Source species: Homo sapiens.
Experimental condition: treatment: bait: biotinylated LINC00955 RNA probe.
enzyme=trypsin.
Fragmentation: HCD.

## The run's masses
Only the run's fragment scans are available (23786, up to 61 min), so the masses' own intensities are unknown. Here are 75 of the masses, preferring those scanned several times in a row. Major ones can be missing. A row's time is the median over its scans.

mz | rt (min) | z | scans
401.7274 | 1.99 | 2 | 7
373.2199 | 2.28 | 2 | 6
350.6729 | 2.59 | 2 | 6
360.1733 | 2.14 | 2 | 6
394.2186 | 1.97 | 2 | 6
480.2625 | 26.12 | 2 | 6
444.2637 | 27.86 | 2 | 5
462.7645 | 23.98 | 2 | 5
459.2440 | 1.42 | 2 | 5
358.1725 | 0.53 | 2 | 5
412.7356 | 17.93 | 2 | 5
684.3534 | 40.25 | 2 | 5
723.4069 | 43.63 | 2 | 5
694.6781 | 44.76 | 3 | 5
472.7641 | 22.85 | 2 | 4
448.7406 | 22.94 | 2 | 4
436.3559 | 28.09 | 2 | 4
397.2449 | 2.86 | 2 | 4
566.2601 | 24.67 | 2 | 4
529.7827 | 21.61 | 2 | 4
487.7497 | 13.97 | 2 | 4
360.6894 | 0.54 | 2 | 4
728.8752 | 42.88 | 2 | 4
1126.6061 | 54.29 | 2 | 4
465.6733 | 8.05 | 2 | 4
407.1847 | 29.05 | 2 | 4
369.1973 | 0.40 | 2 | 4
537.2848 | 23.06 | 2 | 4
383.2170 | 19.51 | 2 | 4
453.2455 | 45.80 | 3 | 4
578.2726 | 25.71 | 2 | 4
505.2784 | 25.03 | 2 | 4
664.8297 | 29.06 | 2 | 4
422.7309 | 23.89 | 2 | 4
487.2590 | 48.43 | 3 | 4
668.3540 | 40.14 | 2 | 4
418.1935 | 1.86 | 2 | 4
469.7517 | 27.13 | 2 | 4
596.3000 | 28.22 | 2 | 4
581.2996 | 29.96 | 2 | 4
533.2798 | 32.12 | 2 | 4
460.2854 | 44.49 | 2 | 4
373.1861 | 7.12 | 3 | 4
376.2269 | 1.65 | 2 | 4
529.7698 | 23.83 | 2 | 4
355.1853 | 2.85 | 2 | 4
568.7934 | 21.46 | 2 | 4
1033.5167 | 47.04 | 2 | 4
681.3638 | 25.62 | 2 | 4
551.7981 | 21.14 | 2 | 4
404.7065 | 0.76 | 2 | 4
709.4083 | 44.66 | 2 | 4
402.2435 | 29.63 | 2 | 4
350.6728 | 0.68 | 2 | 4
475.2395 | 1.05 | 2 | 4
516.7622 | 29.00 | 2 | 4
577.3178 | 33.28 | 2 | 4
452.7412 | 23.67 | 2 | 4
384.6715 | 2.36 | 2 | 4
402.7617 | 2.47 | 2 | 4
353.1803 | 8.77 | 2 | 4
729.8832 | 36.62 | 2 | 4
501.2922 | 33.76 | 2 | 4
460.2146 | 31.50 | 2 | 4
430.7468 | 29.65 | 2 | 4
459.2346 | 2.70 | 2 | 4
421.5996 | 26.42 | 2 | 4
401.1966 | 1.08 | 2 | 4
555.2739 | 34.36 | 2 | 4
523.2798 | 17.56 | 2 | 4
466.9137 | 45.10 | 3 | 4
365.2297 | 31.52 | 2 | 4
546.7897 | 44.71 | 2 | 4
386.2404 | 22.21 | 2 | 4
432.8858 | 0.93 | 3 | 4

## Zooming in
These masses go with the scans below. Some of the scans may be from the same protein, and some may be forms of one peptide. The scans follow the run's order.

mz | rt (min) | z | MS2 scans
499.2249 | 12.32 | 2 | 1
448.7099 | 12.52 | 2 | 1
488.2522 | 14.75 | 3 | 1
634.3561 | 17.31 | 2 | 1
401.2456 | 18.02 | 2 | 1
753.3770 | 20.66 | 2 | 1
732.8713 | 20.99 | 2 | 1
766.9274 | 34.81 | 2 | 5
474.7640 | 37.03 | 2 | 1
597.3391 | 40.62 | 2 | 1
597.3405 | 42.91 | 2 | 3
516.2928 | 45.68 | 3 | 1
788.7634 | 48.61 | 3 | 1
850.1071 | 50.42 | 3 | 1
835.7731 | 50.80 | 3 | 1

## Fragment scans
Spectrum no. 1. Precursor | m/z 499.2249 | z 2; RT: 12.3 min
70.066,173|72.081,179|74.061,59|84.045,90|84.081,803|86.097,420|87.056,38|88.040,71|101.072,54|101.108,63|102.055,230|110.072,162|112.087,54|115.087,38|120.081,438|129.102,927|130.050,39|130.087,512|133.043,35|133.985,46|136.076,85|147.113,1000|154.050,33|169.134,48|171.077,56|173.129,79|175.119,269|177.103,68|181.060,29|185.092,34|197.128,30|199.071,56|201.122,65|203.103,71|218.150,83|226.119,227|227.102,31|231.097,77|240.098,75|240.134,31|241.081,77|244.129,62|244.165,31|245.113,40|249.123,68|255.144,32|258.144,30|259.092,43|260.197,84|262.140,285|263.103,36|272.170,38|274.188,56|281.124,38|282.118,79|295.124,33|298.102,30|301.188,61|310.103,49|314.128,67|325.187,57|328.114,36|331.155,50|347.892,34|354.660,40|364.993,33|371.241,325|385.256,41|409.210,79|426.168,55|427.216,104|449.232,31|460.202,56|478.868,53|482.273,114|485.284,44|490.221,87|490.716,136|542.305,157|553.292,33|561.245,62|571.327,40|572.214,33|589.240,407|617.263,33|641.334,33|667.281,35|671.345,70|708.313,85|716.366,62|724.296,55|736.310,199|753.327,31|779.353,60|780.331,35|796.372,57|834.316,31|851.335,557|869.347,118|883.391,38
Peak labels:
ion	m/z
imm(E-H2O)	84.05
imm(K-NH3)	84.08
imm(D)	88.04
imm(K)	101.11
imm(E)	102.06
imm(R-NH3)	112.09
imm(F)	120.08
y1-H2O	129.10
y1-NH3	130.09
y1	147.11
y2-H2O	244.13
y2-NH3	245.11
y2	262.14
b4^2	295.12
b2-NH3	314.13
b2	331.16
y3	409.21
b6^2	426.17
b3	460.20
parent-H2O^2	490.22
parent-NH3^2	490.72
a4	561.25
b4-NH3	572.21
b4	589.24
a5	708.31
b5	736.31
b6-NH3	834.32
b6	851.34
First choice: (+43.01)-MREEFDK, good
Protein: Cleavage and polyadenylation specificity factor subunit 5 (NUDT21, O43809)

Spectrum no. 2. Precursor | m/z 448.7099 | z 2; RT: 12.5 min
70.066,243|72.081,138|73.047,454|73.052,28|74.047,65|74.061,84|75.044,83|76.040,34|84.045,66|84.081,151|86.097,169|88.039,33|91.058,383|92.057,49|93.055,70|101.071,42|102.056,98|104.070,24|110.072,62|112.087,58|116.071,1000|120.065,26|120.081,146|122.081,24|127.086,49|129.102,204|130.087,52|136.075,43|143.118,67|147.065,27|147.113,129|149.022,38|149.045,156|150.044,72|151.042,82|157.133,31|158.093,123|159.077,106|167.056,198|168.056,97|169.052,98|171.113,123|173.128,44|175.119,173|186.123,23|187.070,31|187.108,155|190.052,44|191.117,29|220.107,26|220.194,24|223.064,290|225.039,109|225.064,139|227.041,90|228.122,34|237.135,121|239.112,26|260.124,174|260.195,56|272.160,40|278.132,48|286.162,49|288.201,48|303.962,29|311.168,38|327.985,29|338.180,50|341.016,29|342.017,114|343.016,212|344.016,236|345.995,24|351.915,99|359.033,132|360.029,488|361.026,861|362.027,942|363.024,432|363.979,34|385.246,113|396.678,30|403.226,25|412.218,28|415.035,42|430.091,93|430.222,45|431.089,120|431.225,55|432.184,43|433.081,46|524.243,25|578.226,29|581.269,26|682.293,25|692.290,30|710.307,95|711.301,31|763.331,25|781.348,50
Peak labels:
ion	m/z
imm(P)	70.07
imm(V)	72.08
imm(T)	74.06
imm(E-H2O)	84.05
imm(E)	102.06
imm(H)	110.07
y1	116.07
y2	187.11
b2	237.14
b3	338.18
b5	524.24
b6	581.27
b7-H2O	692.29
b7	710.31
b8-H2O	763.33
b8	781.35
First choice: VHTGEGEAP, firm
Protein: Zinc finger and SCAN domain-containing protein 21 (ZSCAN21, Q9Y5A6)

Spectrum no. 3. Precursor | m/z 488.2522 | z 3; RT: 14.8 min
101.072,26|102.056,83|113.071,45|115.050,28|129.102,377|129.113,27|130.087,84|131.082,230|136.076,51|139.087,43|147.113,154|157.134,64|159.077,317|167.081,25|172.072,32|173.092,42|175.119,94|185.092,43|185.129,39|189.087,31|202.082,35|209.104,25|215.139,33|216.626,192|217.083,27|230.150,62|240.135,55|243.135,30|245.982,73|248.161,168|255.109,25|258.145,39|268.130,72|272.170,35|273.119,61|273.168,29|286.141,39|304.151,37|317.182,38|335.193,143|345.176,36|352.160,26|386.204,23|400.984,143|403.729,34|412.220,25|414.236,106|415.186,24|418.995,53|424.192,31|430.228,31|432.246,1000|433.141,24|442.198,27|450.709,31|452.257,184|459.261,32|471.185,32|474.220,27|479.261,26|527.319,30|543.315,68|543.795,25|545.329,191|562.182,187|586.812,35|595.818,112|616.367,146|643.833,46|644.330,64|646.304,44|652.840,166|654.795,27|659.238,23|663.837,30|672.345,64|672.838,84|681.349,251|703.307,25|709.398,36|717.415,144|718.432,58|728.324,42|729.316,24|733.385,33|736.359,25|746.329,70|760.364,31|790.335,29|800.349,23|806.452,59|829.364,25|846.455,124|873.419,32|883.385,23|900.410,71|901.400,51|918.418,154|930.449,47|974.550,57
Peak labels:
ion	m/z
imm(E)	102.06
y1-H2O	129.10
y1-NH3	130.09
a2	131.08
y1	147.11
int(AL-CO)	157.13
b2	159.08
int(PS-H2O)	167.08
int(GN)	172.07
int(TA)	173.09
int(PS)	185.09
int(AL)	185.13
int(ST)	189.09
int(NS)	202.08
y4^2	216.63
int(SE)	217.08
y2-H2O	230.15
int(EK-H2O)	240.14
y2	248.16
b3-H2O	255.11
int(EK)	258.15
int(PST-H2O)	268.13
b3	273.12
y5^2	273.17
int(PST)	286.14
y3-H2O	317.18
y3	335.19
int(SEK)	345.18
y4-H2O	414.24
b8-H2O^2	415.19
b8^2	424.19
int(KETA)	430.23
y4	432.25
b9-H2O^2	450.71
b5-H2O	471.19
int(SEKE)	474.22
y5-H2O	527.32
y5	545.33
y11-H2O^2	586.81
y11^2	595.82
y6	616.37
y12-H2O^2	643.83
y12-NH3^2	644.33
y12^2	652.84
y13-H2O^2	672.35
y13-NH3^2	672.84
y13^2	681.35
y7	717.42
b7-H2O	728.32
b7	746.33
b8-H2O	829.36
y8	846.46
b9-H2O	900.41
b9	918.42
y9	974.55
First choice: TGNSEKETALPSTK, firm
Protein: Pre-mRNA 3'-end-processing factor FIP1 (FIP1L1, Q6UN15)

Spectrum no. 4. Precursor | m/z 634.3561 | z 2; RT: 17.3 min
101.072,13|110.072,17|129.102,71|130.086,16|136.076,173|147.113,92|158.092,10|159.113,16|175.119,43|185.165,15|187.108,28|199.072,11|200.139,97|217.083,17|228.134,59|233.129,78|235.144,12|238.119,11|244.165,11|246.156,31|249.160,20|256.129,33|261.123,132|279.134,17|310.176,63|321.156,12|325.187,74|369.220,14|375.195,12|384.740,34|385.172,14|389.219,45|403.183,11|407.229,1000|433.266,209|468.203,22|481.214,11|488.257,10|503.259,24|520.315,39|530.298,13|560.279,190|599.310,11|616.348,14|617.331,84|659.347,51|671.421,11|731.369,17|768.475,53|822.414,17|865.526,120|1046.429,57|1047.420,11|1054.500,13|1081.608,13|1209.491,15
Peak labels:
ion	m/z
y1-H2O	129.10
y1-NH3	130.09
y1	147.11
a2	159.11
b2	187.11
y2	244.17
b3-H2O	256.13
y7^2	384.74
b4-H2O	385.17
b4	403.18
y8^2	433.27
y6	671.42
y7	768.48
y8	865.53
y10	1081.61
First choice: VSSEPPASIRPK, firm
Protein: Ski oncogene (SKI, P12755)

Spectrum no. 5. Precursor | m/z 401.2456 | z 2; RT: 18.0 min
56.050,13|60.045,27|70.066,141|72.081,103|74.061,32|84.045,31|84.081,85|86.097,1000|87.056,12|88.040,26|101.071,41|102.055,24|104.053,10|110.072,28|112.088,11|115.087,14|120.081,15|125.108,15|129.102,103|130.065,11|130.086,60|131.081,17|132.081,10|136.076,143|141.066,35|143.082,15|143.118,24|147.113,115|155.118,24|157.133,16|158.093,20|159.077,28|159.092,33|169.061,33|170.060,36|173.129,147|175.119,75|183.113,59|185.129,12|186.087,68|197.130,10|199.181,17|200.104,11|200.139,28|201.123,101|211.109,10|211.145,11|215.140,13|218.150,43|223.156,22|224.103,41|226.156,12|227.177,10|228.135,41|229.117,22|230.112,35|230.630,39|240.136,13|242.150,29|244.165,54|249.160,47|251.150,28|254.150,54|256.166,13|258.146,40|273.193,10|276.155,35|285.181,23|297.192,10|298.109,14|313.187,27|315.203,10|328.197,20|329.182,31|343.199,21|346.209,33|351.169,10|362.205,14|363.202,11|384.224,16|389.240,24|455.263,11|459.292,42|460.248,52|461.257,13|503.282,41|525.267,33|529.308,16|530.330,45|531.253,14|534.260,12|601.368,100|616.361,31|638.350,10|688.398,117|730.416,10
Peak labels:
ion	m/z
imm(S)	60.05
imm(Q-NH3)	84.05
imm(K-NH3)	84.08
imm(L/I)	86.10
imm(Q)	101.07
int(AA-CO)	115.09
y1-H2O	129.10
y1-NH3	130.09
int(SA-CO)	131.08
int(SA-H2O)	141.07
int(AA)	143.08
y1	147.11
int(AL-CO)	157.13
int(SA)	159.08
a2	173.13
b2-H2O	183.11
int(AL)	185.13
int(QA)	200.10
y2-H2O	200.14
b2	201.12
y2	218.15
int(SAA)	230.11
int(LQ)	242.15
a3	244.17
b3-H2O	254.15
int(AAL)	256.17
int(ALQ)	313.19
a4	315.20
y3-H2O	328.20
y3-NH3	329.18
b4	343.20
y3	346.21
int(AALQ)	384.22
y4	459.29
y5	530.33
y6	601.37
b7-NH3	638.35
y7	688.40
First choice: LSAALQAK, firm
Protein: Ski oncogene (SKI, P12755)

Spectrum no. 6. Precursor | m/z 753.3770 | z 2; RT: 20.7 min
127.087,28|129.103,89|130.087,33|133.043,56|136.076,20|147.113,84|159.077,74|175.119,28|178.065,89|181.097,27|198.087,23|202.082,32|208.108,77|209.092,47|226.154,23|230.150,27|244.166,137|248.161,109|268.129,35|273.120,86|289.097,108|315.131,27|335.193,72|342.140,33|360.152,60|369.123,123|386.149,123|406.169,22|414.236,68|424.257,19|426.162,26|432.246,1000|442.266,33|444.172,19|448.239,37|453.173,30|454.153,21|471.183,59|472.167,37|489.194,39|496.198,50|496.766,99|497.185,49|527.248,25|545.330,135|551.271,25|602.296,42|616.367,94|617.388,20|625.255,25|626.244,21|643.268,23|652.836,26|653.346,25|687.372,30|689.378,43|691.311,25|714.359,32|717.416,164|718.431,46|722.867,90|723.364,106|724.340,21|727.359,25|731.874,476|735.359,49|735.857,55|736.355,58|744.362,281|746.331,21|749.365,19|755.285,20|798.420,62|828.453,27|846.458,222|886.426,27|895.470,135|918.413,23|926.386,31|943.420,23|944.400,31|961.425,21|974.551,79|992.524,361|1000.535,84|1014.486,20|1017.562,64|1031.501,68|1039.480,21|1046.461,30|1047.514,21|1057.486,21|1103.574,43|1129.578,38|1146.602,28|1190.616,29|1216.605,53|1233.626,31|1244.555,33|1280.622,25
Compared with scan 3, the neutral mass is about 43.00 Da heavier. The peaks in common include that scan's y1, y2, y3, y4, y5, y6, y7 and y8. Moved by the same mass: that scan's b9 to 961.43, y9 to 1017.56.
Peak labels:
ion	m/z
y1-H2O	129.10
y1-NH3	130.09
y1	147.11
b2	159.08
int(NS)	202.08
y2-H2O	230.15
y2	248.16
b3	273.12
y3	335.19
b4-H2O	342.14
b4	360.15
y4-H2O	414.24
y4	432.25
b5-H2O	471.18
b5-NH3	472.17
b5	489.19
y5	545.33
y6	616.37
b6-NH3	643.27
y7	717.42
y8-H2O	828.45
y8	846.46
b9-H2O	943.42
b9-NH3	944.40
b9	961.43
y9-NH3	1000.54
y9	1017.56
b10-NH3	1057.49
y10-NH3	1129.58
y10	1146.60
y11-NH3	1216.61
y11	1233.63
First choice: TGNSEK(+43.01)ETALPSTK, good
Protein: Pre-mRNA 3'-end-processing factor FIP1 (FIP1L1, Q6UN15)

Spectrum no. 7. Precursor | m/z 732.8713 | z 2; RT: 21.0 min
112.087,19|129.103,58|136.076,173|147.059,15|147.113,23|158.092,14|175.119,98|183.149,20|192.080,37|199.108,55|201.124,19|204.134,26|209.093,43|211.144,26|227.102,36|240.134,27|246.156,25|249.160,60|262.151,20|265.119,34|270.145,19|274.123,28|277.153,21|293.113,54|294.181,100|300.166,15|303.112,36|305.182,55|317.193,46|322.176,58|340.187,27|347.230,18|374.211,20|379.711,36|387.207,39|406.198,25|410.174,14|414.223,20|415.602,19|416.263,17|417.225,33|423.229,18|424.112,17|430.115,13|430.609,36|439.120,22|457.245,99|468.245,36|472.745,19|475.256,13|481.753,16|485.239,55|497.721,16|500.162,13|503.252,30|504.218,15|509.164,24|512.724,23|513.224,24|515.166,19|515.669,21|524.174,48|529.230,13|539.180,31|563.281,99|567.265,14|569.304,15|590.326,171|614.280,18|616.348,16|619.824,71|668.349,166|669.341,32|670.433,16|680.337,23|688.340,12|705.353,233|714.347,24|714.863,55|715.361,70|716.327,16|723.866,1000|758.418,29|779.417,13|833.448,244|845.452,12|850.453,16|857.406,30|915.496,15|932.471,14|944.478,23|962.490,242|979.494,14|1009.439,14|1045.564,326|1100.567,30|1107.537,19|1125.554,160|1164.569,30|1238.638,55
Peak labels:
ion	m/z
imm(R-NH3)	112.09
imm(Y)	136.08
y1-NH3	158.09
y1	175.12
int(PL-CO)	183.15
a2	199.11
b2-H2O	209.09
int(PL)	211.14
b2	227.10
y2	246.16
int(LY-CO)	249.16
int(YE-CO)	265.12
int(LY)	277.15
int(YE)	293.11
y3-NH3	300.17
y3	317.19
b3-H2O	322.18
b3	340.19
int(PLY)	374.21
int(LYE)	406.20
y4	416.26
y8^2	417.23
y9-H2O^2	472.75
a4	475.26
y9^2	481.75
b4-H2O	485.24
b4	503.25
y10^2	563.28
y6	590.33
b5-H2O	614.28
y11^2	619.82
y12^2	668.35
y7	705.35
parent-H2O^2	723.87
y8	833.45
b7-H2O	857.41
y9-H2O	944.48
y9	962.49
y10-H2O	1107.54
y10	1125.55
y11	1238.64
First choice: EPLYEKDSSVAAR, firm
Protein: Cleavage and polyadenylation specificity factor subunit 5 (NUDT21, O43809)

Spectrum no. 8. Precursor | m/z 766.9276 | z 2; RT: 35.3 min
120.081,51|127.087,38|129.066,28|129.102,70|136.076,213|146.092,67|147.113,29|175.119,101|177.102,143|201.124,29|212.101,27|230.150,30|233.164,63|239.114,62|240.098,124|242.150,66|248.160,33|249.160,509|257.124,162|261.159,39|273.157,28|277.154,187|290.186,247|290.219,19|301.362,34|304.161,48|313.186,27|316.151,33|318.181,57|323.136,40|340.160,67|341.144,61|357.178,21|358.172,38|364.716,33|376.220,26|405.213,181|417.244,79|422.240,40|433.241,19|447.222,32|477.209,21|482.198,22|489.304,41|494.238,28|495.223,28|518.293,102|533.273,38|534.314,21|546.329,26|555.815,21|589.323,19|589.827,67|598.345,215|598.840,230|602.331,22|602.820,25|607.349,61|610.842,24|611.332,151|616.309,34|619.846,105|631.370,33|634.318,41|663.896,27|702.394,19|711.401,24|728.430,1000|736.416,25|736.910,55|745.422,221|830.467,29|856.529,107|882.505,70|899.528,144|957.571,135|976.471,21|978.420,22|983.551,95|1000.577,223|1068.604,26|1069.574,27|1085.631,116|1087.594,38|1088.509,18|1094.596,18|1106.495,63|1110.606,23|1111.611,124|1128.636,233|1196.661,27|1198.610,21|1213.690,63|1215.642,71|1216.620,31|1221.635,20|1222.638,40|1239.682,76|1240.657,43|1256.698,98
Peak labels:
ion	m/z
imm(Y)	136.08
y1	175.12
int(IQ)	242.15
a2	249.16
int(QQ)	257.12
int(TK(+43.01))	273.16
b2	277.15
y2	304.16
int(QQT-H2O)	340.16
int(QQT)	358.17
y6^2	364.72
b3	405.21
y3	417.24
y4	518.29
b4	533.27
y9-H2O^2	555.82
b5-H2O	616.31
y10-H2O^2	619.85
y5	631.37
b5	634.32
y6-NH3	711.40
y6	728.43
y7-NH3	882.51
y7	899.53
y8-NH3	983.55
y8	1000.58
y9-NH3	1111.61
y9	1128.64
y10	1256.70
First choice: YIQQTK(+43.01)PLTLER, good
Protein: Cleavage and polyadenylation specificity factor subunit 5 (NUDT21, O43809)

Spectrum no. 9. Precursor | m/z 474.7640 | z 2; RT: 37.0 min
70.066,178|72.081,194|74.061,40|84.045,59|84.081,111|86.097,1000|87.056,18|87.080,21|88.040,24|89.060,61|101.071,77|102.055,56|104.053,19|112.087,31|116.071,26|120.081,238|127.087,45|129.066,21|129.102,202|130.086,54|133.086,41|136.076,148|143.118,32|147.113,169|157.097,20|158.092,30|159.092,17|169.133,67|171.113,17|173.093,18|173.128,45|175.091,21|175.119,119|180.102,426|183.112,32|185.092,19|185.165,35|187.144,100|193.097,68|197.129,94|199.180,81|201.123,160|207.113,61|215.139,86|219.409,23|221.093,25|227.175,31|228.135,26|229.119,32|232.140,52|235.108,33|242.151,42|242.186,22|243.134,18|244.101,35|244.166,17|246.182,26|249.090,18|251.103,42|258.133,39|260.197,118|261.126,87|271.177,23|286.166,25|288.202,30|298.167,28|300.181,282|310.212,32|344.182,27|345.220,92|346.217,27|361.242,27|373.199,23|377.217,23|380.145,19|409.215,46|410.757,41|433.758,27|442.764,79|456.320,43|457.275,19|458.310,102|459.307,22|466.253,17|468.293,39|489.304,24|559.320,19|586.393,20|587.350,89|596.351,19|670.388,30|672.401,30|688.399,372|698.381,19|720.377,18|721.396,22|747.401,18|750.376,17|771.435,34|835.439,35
Peak labels:
ion	m/z
imm(T)	74.06
imm(E-H2O)	84.05
imm(L/I)	86.10
imm(E)	102.06
imm(M)	104.05
imm(R-NH3)	112.09
y1-NH3	158.09
y1	175.12
b2-CH4SO	197.13
y2	232.14
b2	261.13
int(TEI)	344.18
y3	345.22
y7-H2O^2	409.22
parent-CH4SO^2	442.76
y4	458.31
parent-NH3^2	466.25
y5	587.35
y6-H2O	670.39
y6	688.40
y7-CH4SO	771.44
y7	835.44
First choice: LM(+15.99)TEILGR, firm
Protein: Cleavage and polyadenylation specificity factor subunit 5 (NUDT21, O43809)

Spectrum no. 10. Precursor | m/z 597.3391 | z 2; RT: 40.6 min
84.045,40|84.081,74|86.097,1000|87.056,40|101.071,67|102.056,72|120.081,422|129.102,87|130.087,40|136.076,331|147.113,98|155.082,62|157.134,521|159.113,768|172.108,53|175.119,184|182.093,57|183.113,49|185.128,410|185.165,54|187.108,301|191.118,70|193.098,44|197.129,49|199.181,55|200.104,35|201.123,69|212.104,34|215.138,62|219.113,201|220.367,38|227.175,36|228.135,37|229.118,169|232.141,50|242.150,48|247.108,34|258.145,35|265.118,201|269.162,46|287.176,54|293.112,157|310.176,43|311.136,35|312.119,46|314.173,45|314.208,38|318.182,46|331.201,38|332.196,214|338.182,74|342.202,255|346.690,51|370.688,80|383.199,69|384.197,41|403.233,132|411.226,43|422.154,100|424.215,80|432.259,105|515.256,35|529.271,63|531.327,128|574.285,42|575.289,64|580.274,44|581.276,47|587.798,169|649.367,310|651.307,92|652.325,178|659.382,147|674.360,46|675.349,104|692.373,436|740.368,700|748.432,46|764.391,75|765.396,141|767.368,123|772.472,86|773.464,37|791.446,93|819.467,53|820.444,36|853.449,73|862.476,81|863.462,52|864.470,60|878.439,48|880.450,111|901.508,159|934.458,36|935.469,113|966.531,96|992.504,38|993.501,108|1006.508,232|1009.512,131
Peak labels:
ion	m/z
imm(K-NH3)	84.08
imm(L/I)	86.10
imm(N)	87.06
imm(F)	120.08
y1-H2O	129.10
y1-NH3	130.09
imm(Y)	136.08
y1	147.11
a2	157.13
b2	185.13
y2	310.18
int(FAV)	318.18
b3	332.20
y5^2	346.69
b4	403.23
y3	424.22
y5-NH3	675.35
y5	692.37
y6	791.45
y7	862.48
First choice: ALFAVPK(+43.01)NYK, good
Protein: Cleavage and polyadenylation specificity factor subunit 5 (NUDT21, O43809)

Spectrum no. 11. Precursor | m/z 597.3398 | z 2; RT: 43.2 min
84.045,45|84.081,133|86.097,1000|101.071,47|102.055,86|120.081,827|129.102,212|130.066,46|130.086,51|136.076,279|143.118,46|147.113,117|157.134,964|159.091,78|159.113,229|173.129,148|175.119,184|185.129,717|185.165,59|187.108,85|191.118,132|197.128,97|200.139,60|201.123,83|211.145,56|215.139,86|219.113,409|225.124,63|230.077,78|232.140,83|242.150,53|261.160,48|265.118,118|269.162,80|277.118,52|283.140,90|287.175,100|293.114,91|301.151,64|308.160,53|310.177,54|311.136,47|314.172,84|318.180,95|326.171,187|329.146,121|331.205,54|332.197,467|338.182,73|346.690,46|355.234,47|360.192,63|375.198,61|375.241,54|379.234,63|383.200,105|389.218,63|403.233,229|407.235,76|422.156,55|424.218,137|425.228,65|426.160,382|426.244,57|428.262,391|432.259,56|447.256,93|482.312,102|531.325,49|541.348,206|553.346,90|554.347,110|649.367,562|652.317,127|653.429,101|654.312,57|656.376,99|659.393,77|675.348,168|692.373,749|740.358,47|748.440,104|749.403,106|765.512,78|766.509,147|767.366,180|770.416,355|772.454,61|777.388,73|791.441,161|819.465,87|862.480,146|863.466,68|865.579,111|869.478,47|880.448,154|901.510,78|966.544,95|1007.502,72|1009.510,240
The same precursor as scan 10, but 3 min later. The peaks in common include scan 10's b4, y1, y2, y3, y5, y5^2, y6 and y7.
Peak labels:
ion	m/z
imm(K-NH3)	84.08
imm(L/I)	86.10
imm(F)	120.08
y1-H2O	129.10
y1-NH3	130.09
imm(Y)	136.08
y1	147.11
a2	157.13
b2	185.13
int(FA-CO)	191.12
int(VP)	197.13
int(FA)	219.11
int(LF)	261.16
int(PK(+43.01))	269.16
y2	310.18
int(FAV)	318.18
b3	332.20
y5^2	346.69
a4	375.24
b4	403.23
y3	424.22
y5-NH3	675.35
y5	692.37
y6	791.44
y7	862.48
First choice: ALFAVPK(+43.01)NYK, good
Protein: Cleavage and polyadenylation specificity factor subunit 5 (NUDT21, O43809)

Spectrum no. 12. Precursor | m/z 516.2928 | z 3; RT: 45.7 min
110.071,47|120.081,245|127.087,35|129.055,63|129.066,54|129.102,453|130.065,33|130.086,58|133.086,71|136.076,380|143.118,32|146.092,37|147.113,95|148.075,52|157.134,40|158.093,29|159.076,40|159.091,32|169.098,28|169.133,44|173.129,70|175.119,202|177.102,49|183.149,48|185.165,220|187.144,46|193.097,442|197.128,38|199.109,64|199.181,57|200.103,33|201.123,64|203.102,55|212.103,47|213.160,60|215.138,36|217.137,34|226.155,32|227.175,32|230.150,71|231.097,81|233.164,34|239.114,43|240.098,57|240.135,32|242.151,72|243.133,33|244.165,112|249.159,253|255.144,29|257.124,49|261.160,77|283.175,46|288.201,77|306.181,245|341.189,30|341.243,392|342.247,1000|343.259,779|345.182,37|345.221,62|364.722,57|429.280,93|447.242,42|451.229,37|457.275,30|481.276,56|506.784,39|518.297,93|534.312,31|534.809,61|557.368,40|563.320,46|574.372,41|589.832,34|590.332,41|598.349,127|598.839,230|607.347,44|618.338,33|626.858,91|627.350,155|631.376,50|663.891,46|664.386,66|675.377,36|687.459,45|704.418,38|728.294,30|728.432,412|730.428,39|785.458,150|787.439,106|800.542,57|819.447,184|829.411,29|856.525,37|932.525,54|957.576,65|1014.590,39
Peak labels: no assignments
First choice: unassigned

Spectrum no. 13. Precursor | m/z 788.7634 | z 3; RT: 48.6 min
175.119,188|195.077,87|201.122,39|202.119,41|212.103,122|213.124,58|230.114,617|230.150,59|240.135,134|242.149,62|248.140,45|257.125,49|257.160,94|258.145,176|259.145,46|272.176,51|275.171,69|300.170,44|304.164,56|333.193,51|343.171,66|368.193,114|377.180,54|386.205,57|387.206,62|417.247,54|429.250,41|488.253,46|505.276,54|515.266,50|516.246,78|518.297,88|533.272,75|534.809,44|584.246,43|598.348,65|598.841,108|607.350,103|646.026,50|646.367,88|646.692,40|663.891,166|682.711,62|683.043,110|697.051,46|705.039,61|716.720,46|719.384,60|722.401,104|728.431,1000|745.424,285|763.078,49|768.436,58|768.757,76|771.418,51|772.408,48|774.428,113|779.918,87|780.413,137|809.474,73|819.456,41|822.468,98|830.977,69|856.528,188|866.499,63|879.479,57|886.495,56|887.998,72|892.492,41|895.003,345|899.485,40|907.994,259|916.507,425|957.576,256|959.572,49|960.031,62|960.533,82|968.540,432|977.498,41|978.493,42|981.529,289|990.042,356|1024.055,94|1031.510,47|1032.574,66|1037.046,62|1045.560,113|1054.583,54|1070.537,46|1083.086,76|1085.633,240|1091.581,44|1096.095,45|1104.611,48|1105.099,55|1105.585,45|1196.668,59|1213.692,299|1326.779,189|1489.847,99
Against scan 8, this peptide measures about 831.43 Da heavier. Shared peaks include that scan's y1, y2, y3, y4 and y6.
Peak labels:
ion	m/z
y1	175.12
int(VT)	201.12
int(TQ-CO)	202.12
int(TQ-H2O)	212.10
int(TQ)	230.11
a3	230.15
b3-H2O	240.14
int(IQ)	242.15
int(QQ)	257.13
b3	258.15
y2	304.16
int(GNK(+43.01))	343.17
b4-H2O	368.19
b4	386.21
y3	417.25
a5	505.28
b5-H2O	515.27
b5-NH3	516.25
y4	518.30
b5	533.27
y9-NH3^2	534.81
y10-H2O^2	598.35
y10-NH3^2	598.84
y10^2	607.35
y11^2	663.89
y6	728.43
y12^2	745.42
y13-NH3^2	822.47
y13^2	830.98
y7	856.53
y14-NH3^2	879.48
y14^2	888.00
y15-NH3^2	907.99
y15^2	916.51
y8	957.58
y16-NH3^2	981.53
y16^2	990.04
y17-NH3^2	1045.56
y9	1085.63
y10-NH3	1196.67
y10	1213.69
y11	1326.78
y12	1489.85
First choice: GVTQFGNK(+43.01)YIQQTKPLTLER, good
Protein: Cleavage and polyadenylation specificity factor subunit 5 (NUDT21, O43809)

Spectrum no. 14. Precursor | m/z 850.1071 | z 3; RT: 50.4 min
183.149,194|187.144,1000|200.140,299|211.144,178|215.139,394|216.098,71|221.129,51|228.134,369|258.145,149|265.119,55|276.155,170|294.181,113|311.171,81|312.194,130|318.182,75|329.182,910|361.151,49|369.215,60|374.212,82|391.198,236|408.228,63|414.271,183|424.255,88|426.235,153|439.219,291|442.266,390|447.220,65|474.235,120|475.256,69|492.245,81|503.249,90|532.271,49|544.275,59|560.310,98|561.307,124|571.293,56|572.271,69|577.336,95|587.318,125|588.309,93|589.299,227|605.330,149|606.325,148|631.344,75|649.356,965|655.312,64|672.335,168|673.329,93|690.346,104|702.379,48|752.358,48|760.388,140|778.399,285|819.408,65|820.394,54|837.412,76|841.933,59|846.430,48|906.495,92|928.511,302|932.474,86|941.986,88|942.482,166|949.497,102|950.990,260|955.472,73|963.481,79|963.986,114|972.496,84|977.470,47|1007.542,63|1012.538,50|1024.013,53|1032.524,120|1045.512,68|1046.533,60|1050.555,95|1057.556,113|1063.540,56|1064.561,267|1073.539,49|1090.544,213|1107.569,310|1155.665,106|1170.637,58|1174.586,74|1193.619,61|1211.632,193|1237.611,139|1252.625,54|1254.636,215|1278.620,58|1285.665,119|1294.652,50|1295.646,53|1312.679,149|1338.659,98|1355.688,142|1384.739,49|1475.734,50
Peak labels:
ion	m/z
int(PL-CO)	183.15
a2	187.14
int(IN-CO)	200.14
int(PL)	211.14
b2	215.14
int(TN)	216.10
int(IN)	228.13
y2-H2O	258.15
int(YT)	265.12
y2	276.16
int(PLT-H2O)	294.18
b3-H2O	311.17
int(PLT)	312.19
b3	329.18
int(NLY)	391.20
a4	414.27
b4-H2O	424.26
int(PLTN)	426.24
y3	439.22
b4	442.27
y7^2	475.26
int(LTNY)	492.25
int(EPLY)	503.25
a5	577.34
b5-H2O	587.32
b5-NH3	588.31
int(PLTNY)	589.30
b5	605.33
y5-H2O	631.34
y5	649.36
int(PLTNYT)	690.35
b6	702.38
y6-H2O	760.39
y6	778.40
y7-NH3	932.47
y7	949.50
y16-H2O^2	963.48
y16-NH3^2	963.99
y16^2	972.50
b9-H2O	1012.54
y17-NH3^2	1045.51
b18-H2O^2	1046.53
y8	1050.56
y9-NH3	1090.54
y9	1107.57
b10	1193.62
y10-NH3	1237.61
y10	1254.64
y11-NH3	1338.66
y11	1355.69
First choice: TINLYPLTNYTFGTK(+43.01)EPLYEK, good
Protein: Cleavage and polyadenylation specificity factor subunit 5 (NUDT21, O43809)

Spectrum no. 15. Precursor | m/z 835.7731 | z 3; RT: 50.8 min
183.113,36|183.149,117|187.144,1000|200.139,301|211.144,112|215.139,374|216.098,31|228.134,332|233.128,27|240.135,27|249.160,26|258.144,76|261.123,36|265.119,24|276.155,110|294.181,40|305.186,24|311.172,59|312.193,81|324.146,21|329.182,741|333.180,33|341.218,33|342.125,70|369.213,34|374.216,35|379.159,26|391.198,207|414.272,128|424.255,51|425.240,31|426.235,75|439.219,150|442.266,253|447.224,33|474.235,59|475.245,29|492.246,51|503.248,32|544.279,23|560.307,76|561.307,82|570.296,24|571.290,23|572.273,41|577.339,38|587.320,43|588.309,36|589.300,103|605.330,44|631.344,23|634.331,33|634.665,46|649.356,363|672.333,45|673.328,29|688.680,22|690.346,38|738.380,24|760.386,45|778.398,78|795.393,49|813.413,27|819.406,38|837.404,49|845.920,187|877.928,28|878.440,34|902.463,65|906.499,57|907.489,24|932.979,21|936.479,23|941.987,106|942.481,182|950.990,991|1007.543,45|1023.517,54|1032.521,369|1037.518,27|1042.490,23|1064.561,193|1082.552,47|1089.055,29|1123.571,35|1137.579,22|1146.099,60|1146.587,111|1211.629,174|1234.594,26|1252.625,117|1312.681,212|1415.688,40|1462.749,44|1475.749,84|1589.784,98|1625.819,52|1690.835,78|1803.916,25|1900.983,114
Against scan 14, this peptide measures about 43.00 Da lighter. The peaks in common include scan 14's b2, b3, b4, b5, y2, y3, y5 and y6. Shifted by that mass: that scan's y7 to 906.50, y8 to 1007.54, y9 to 1064.56, y10 to 1211.63, y11 to 1312.68.
Peak labels:
ion	m/z
int(PL-CO)	183.15
a2	187.14
int(IN-CO)	200.14
int(PL)	211.14
b2	215.14
int(TN)	216.10
int(IN)	228.13
int(YP-CO)	233.13
y2-H2O	258.14
int(YP)	261.12
int(YT)	265.12
y2	276.16
int(PLT-H2O)	294.18
b3-H2O	311.17
int(PLT)	312.19
b3	329.18
int(INL)	341.22
int(TNY)	379.16
int(NLY)	391.20
a4	414.27
b4-H2O	424.26
b4-NH3	425.24
int(PLTN)	426.24
y3	439.22
b4	442.27
int(LTNY)	492.25
int(EPLY)	503.25
a5	577.34
b5-H2O	587.32
b5-NH3	588.31
int(PLTNY)	589.30
b5	605.33
y5-H2O	631.34
y5	649.36
int(PLTNYT)	690.35
y12^2	738.38
y6-H2O	760.39
y6	778.40
y13^2	795.39
y14-NH3^2	837.40
y14^2	845.92
y15^2	902.46
y7	906.50
y16-H2O^2	941.99
y16-NH3^2	942.48
y16^2	950.99
y8	1007.54
y17-H2O^2	1023.52
y17^2	1032.52
y9	1064.56
y18^2	1089.06
y19-NH3^2	1137.58
y10	1211.63
y11	1312.68
y12	1475.75
y13	1589.78
y14	1690.84
y15	1803.92
y16	1900.98
First choice: TINLYPLTNYTFGTKEPLYEK, firm
Protein: Cleavage and polyadenylation specificity factor subunit 5 (NUDT21, O43809)

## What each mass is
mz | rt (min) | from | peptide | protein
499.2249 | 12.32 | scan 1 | (+43.01)-MREEFDK | NUDT21
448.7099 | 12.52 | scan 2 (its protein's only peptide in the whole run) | VHTGEGEAP | ZSCAN21 (rests on one peptide)
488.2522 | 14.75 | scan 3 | TGNSEKETALPSTK | FIP1L1
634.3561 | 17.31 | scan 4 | VSSEPPASIRPK | SKI
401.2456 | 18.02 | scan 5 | LSAALQAK | SKI
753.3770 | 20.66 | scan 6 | TGNSEK(+43.01)ETALPSTK | FIP1L1
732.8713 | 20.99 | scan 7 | EPLYEKDSSVAAR | NUDT21
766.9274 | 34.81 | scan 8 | YIQQTK(+43.01)PLTLER | NUDT21
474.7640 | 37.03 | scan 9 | LM(+15.99)TEILGR | NUDT21
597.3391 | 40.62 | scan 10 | ALFAVPK(+43.01)NYK | NUDT21
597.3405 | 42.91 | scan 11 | ALFAVPK(+43.01)NYK | NUDT21
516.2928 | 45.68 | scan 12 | not assigned | -
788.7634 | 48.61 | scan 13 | GVTQFGNK(+43.01)YIQQTKPLTLER | NUDT21
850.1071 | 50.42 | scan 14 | TINLYPLTNYTFGTK(+43.01)EPLYEK | NUDT21
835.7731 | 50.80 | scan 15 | TINLYPLTNYTFGTKEPLYEK | NUDT21

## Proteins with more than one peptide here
- Scans 1, 7, 8, 9, 10, 11, 13, 14 and 15: 7 peptides of Cleavage and polyadenylation specificity factor subunit 5 (NUDT21, O43809). These scans cover residues 16-63, 67-73, 124-131 and 183-192 of its 227 residues.
- Scans 4 and 5: 2 peptides of Ski oncogene (SKI, P12755). These scans cover residues 324-335 and 577-584 of its 728 residues.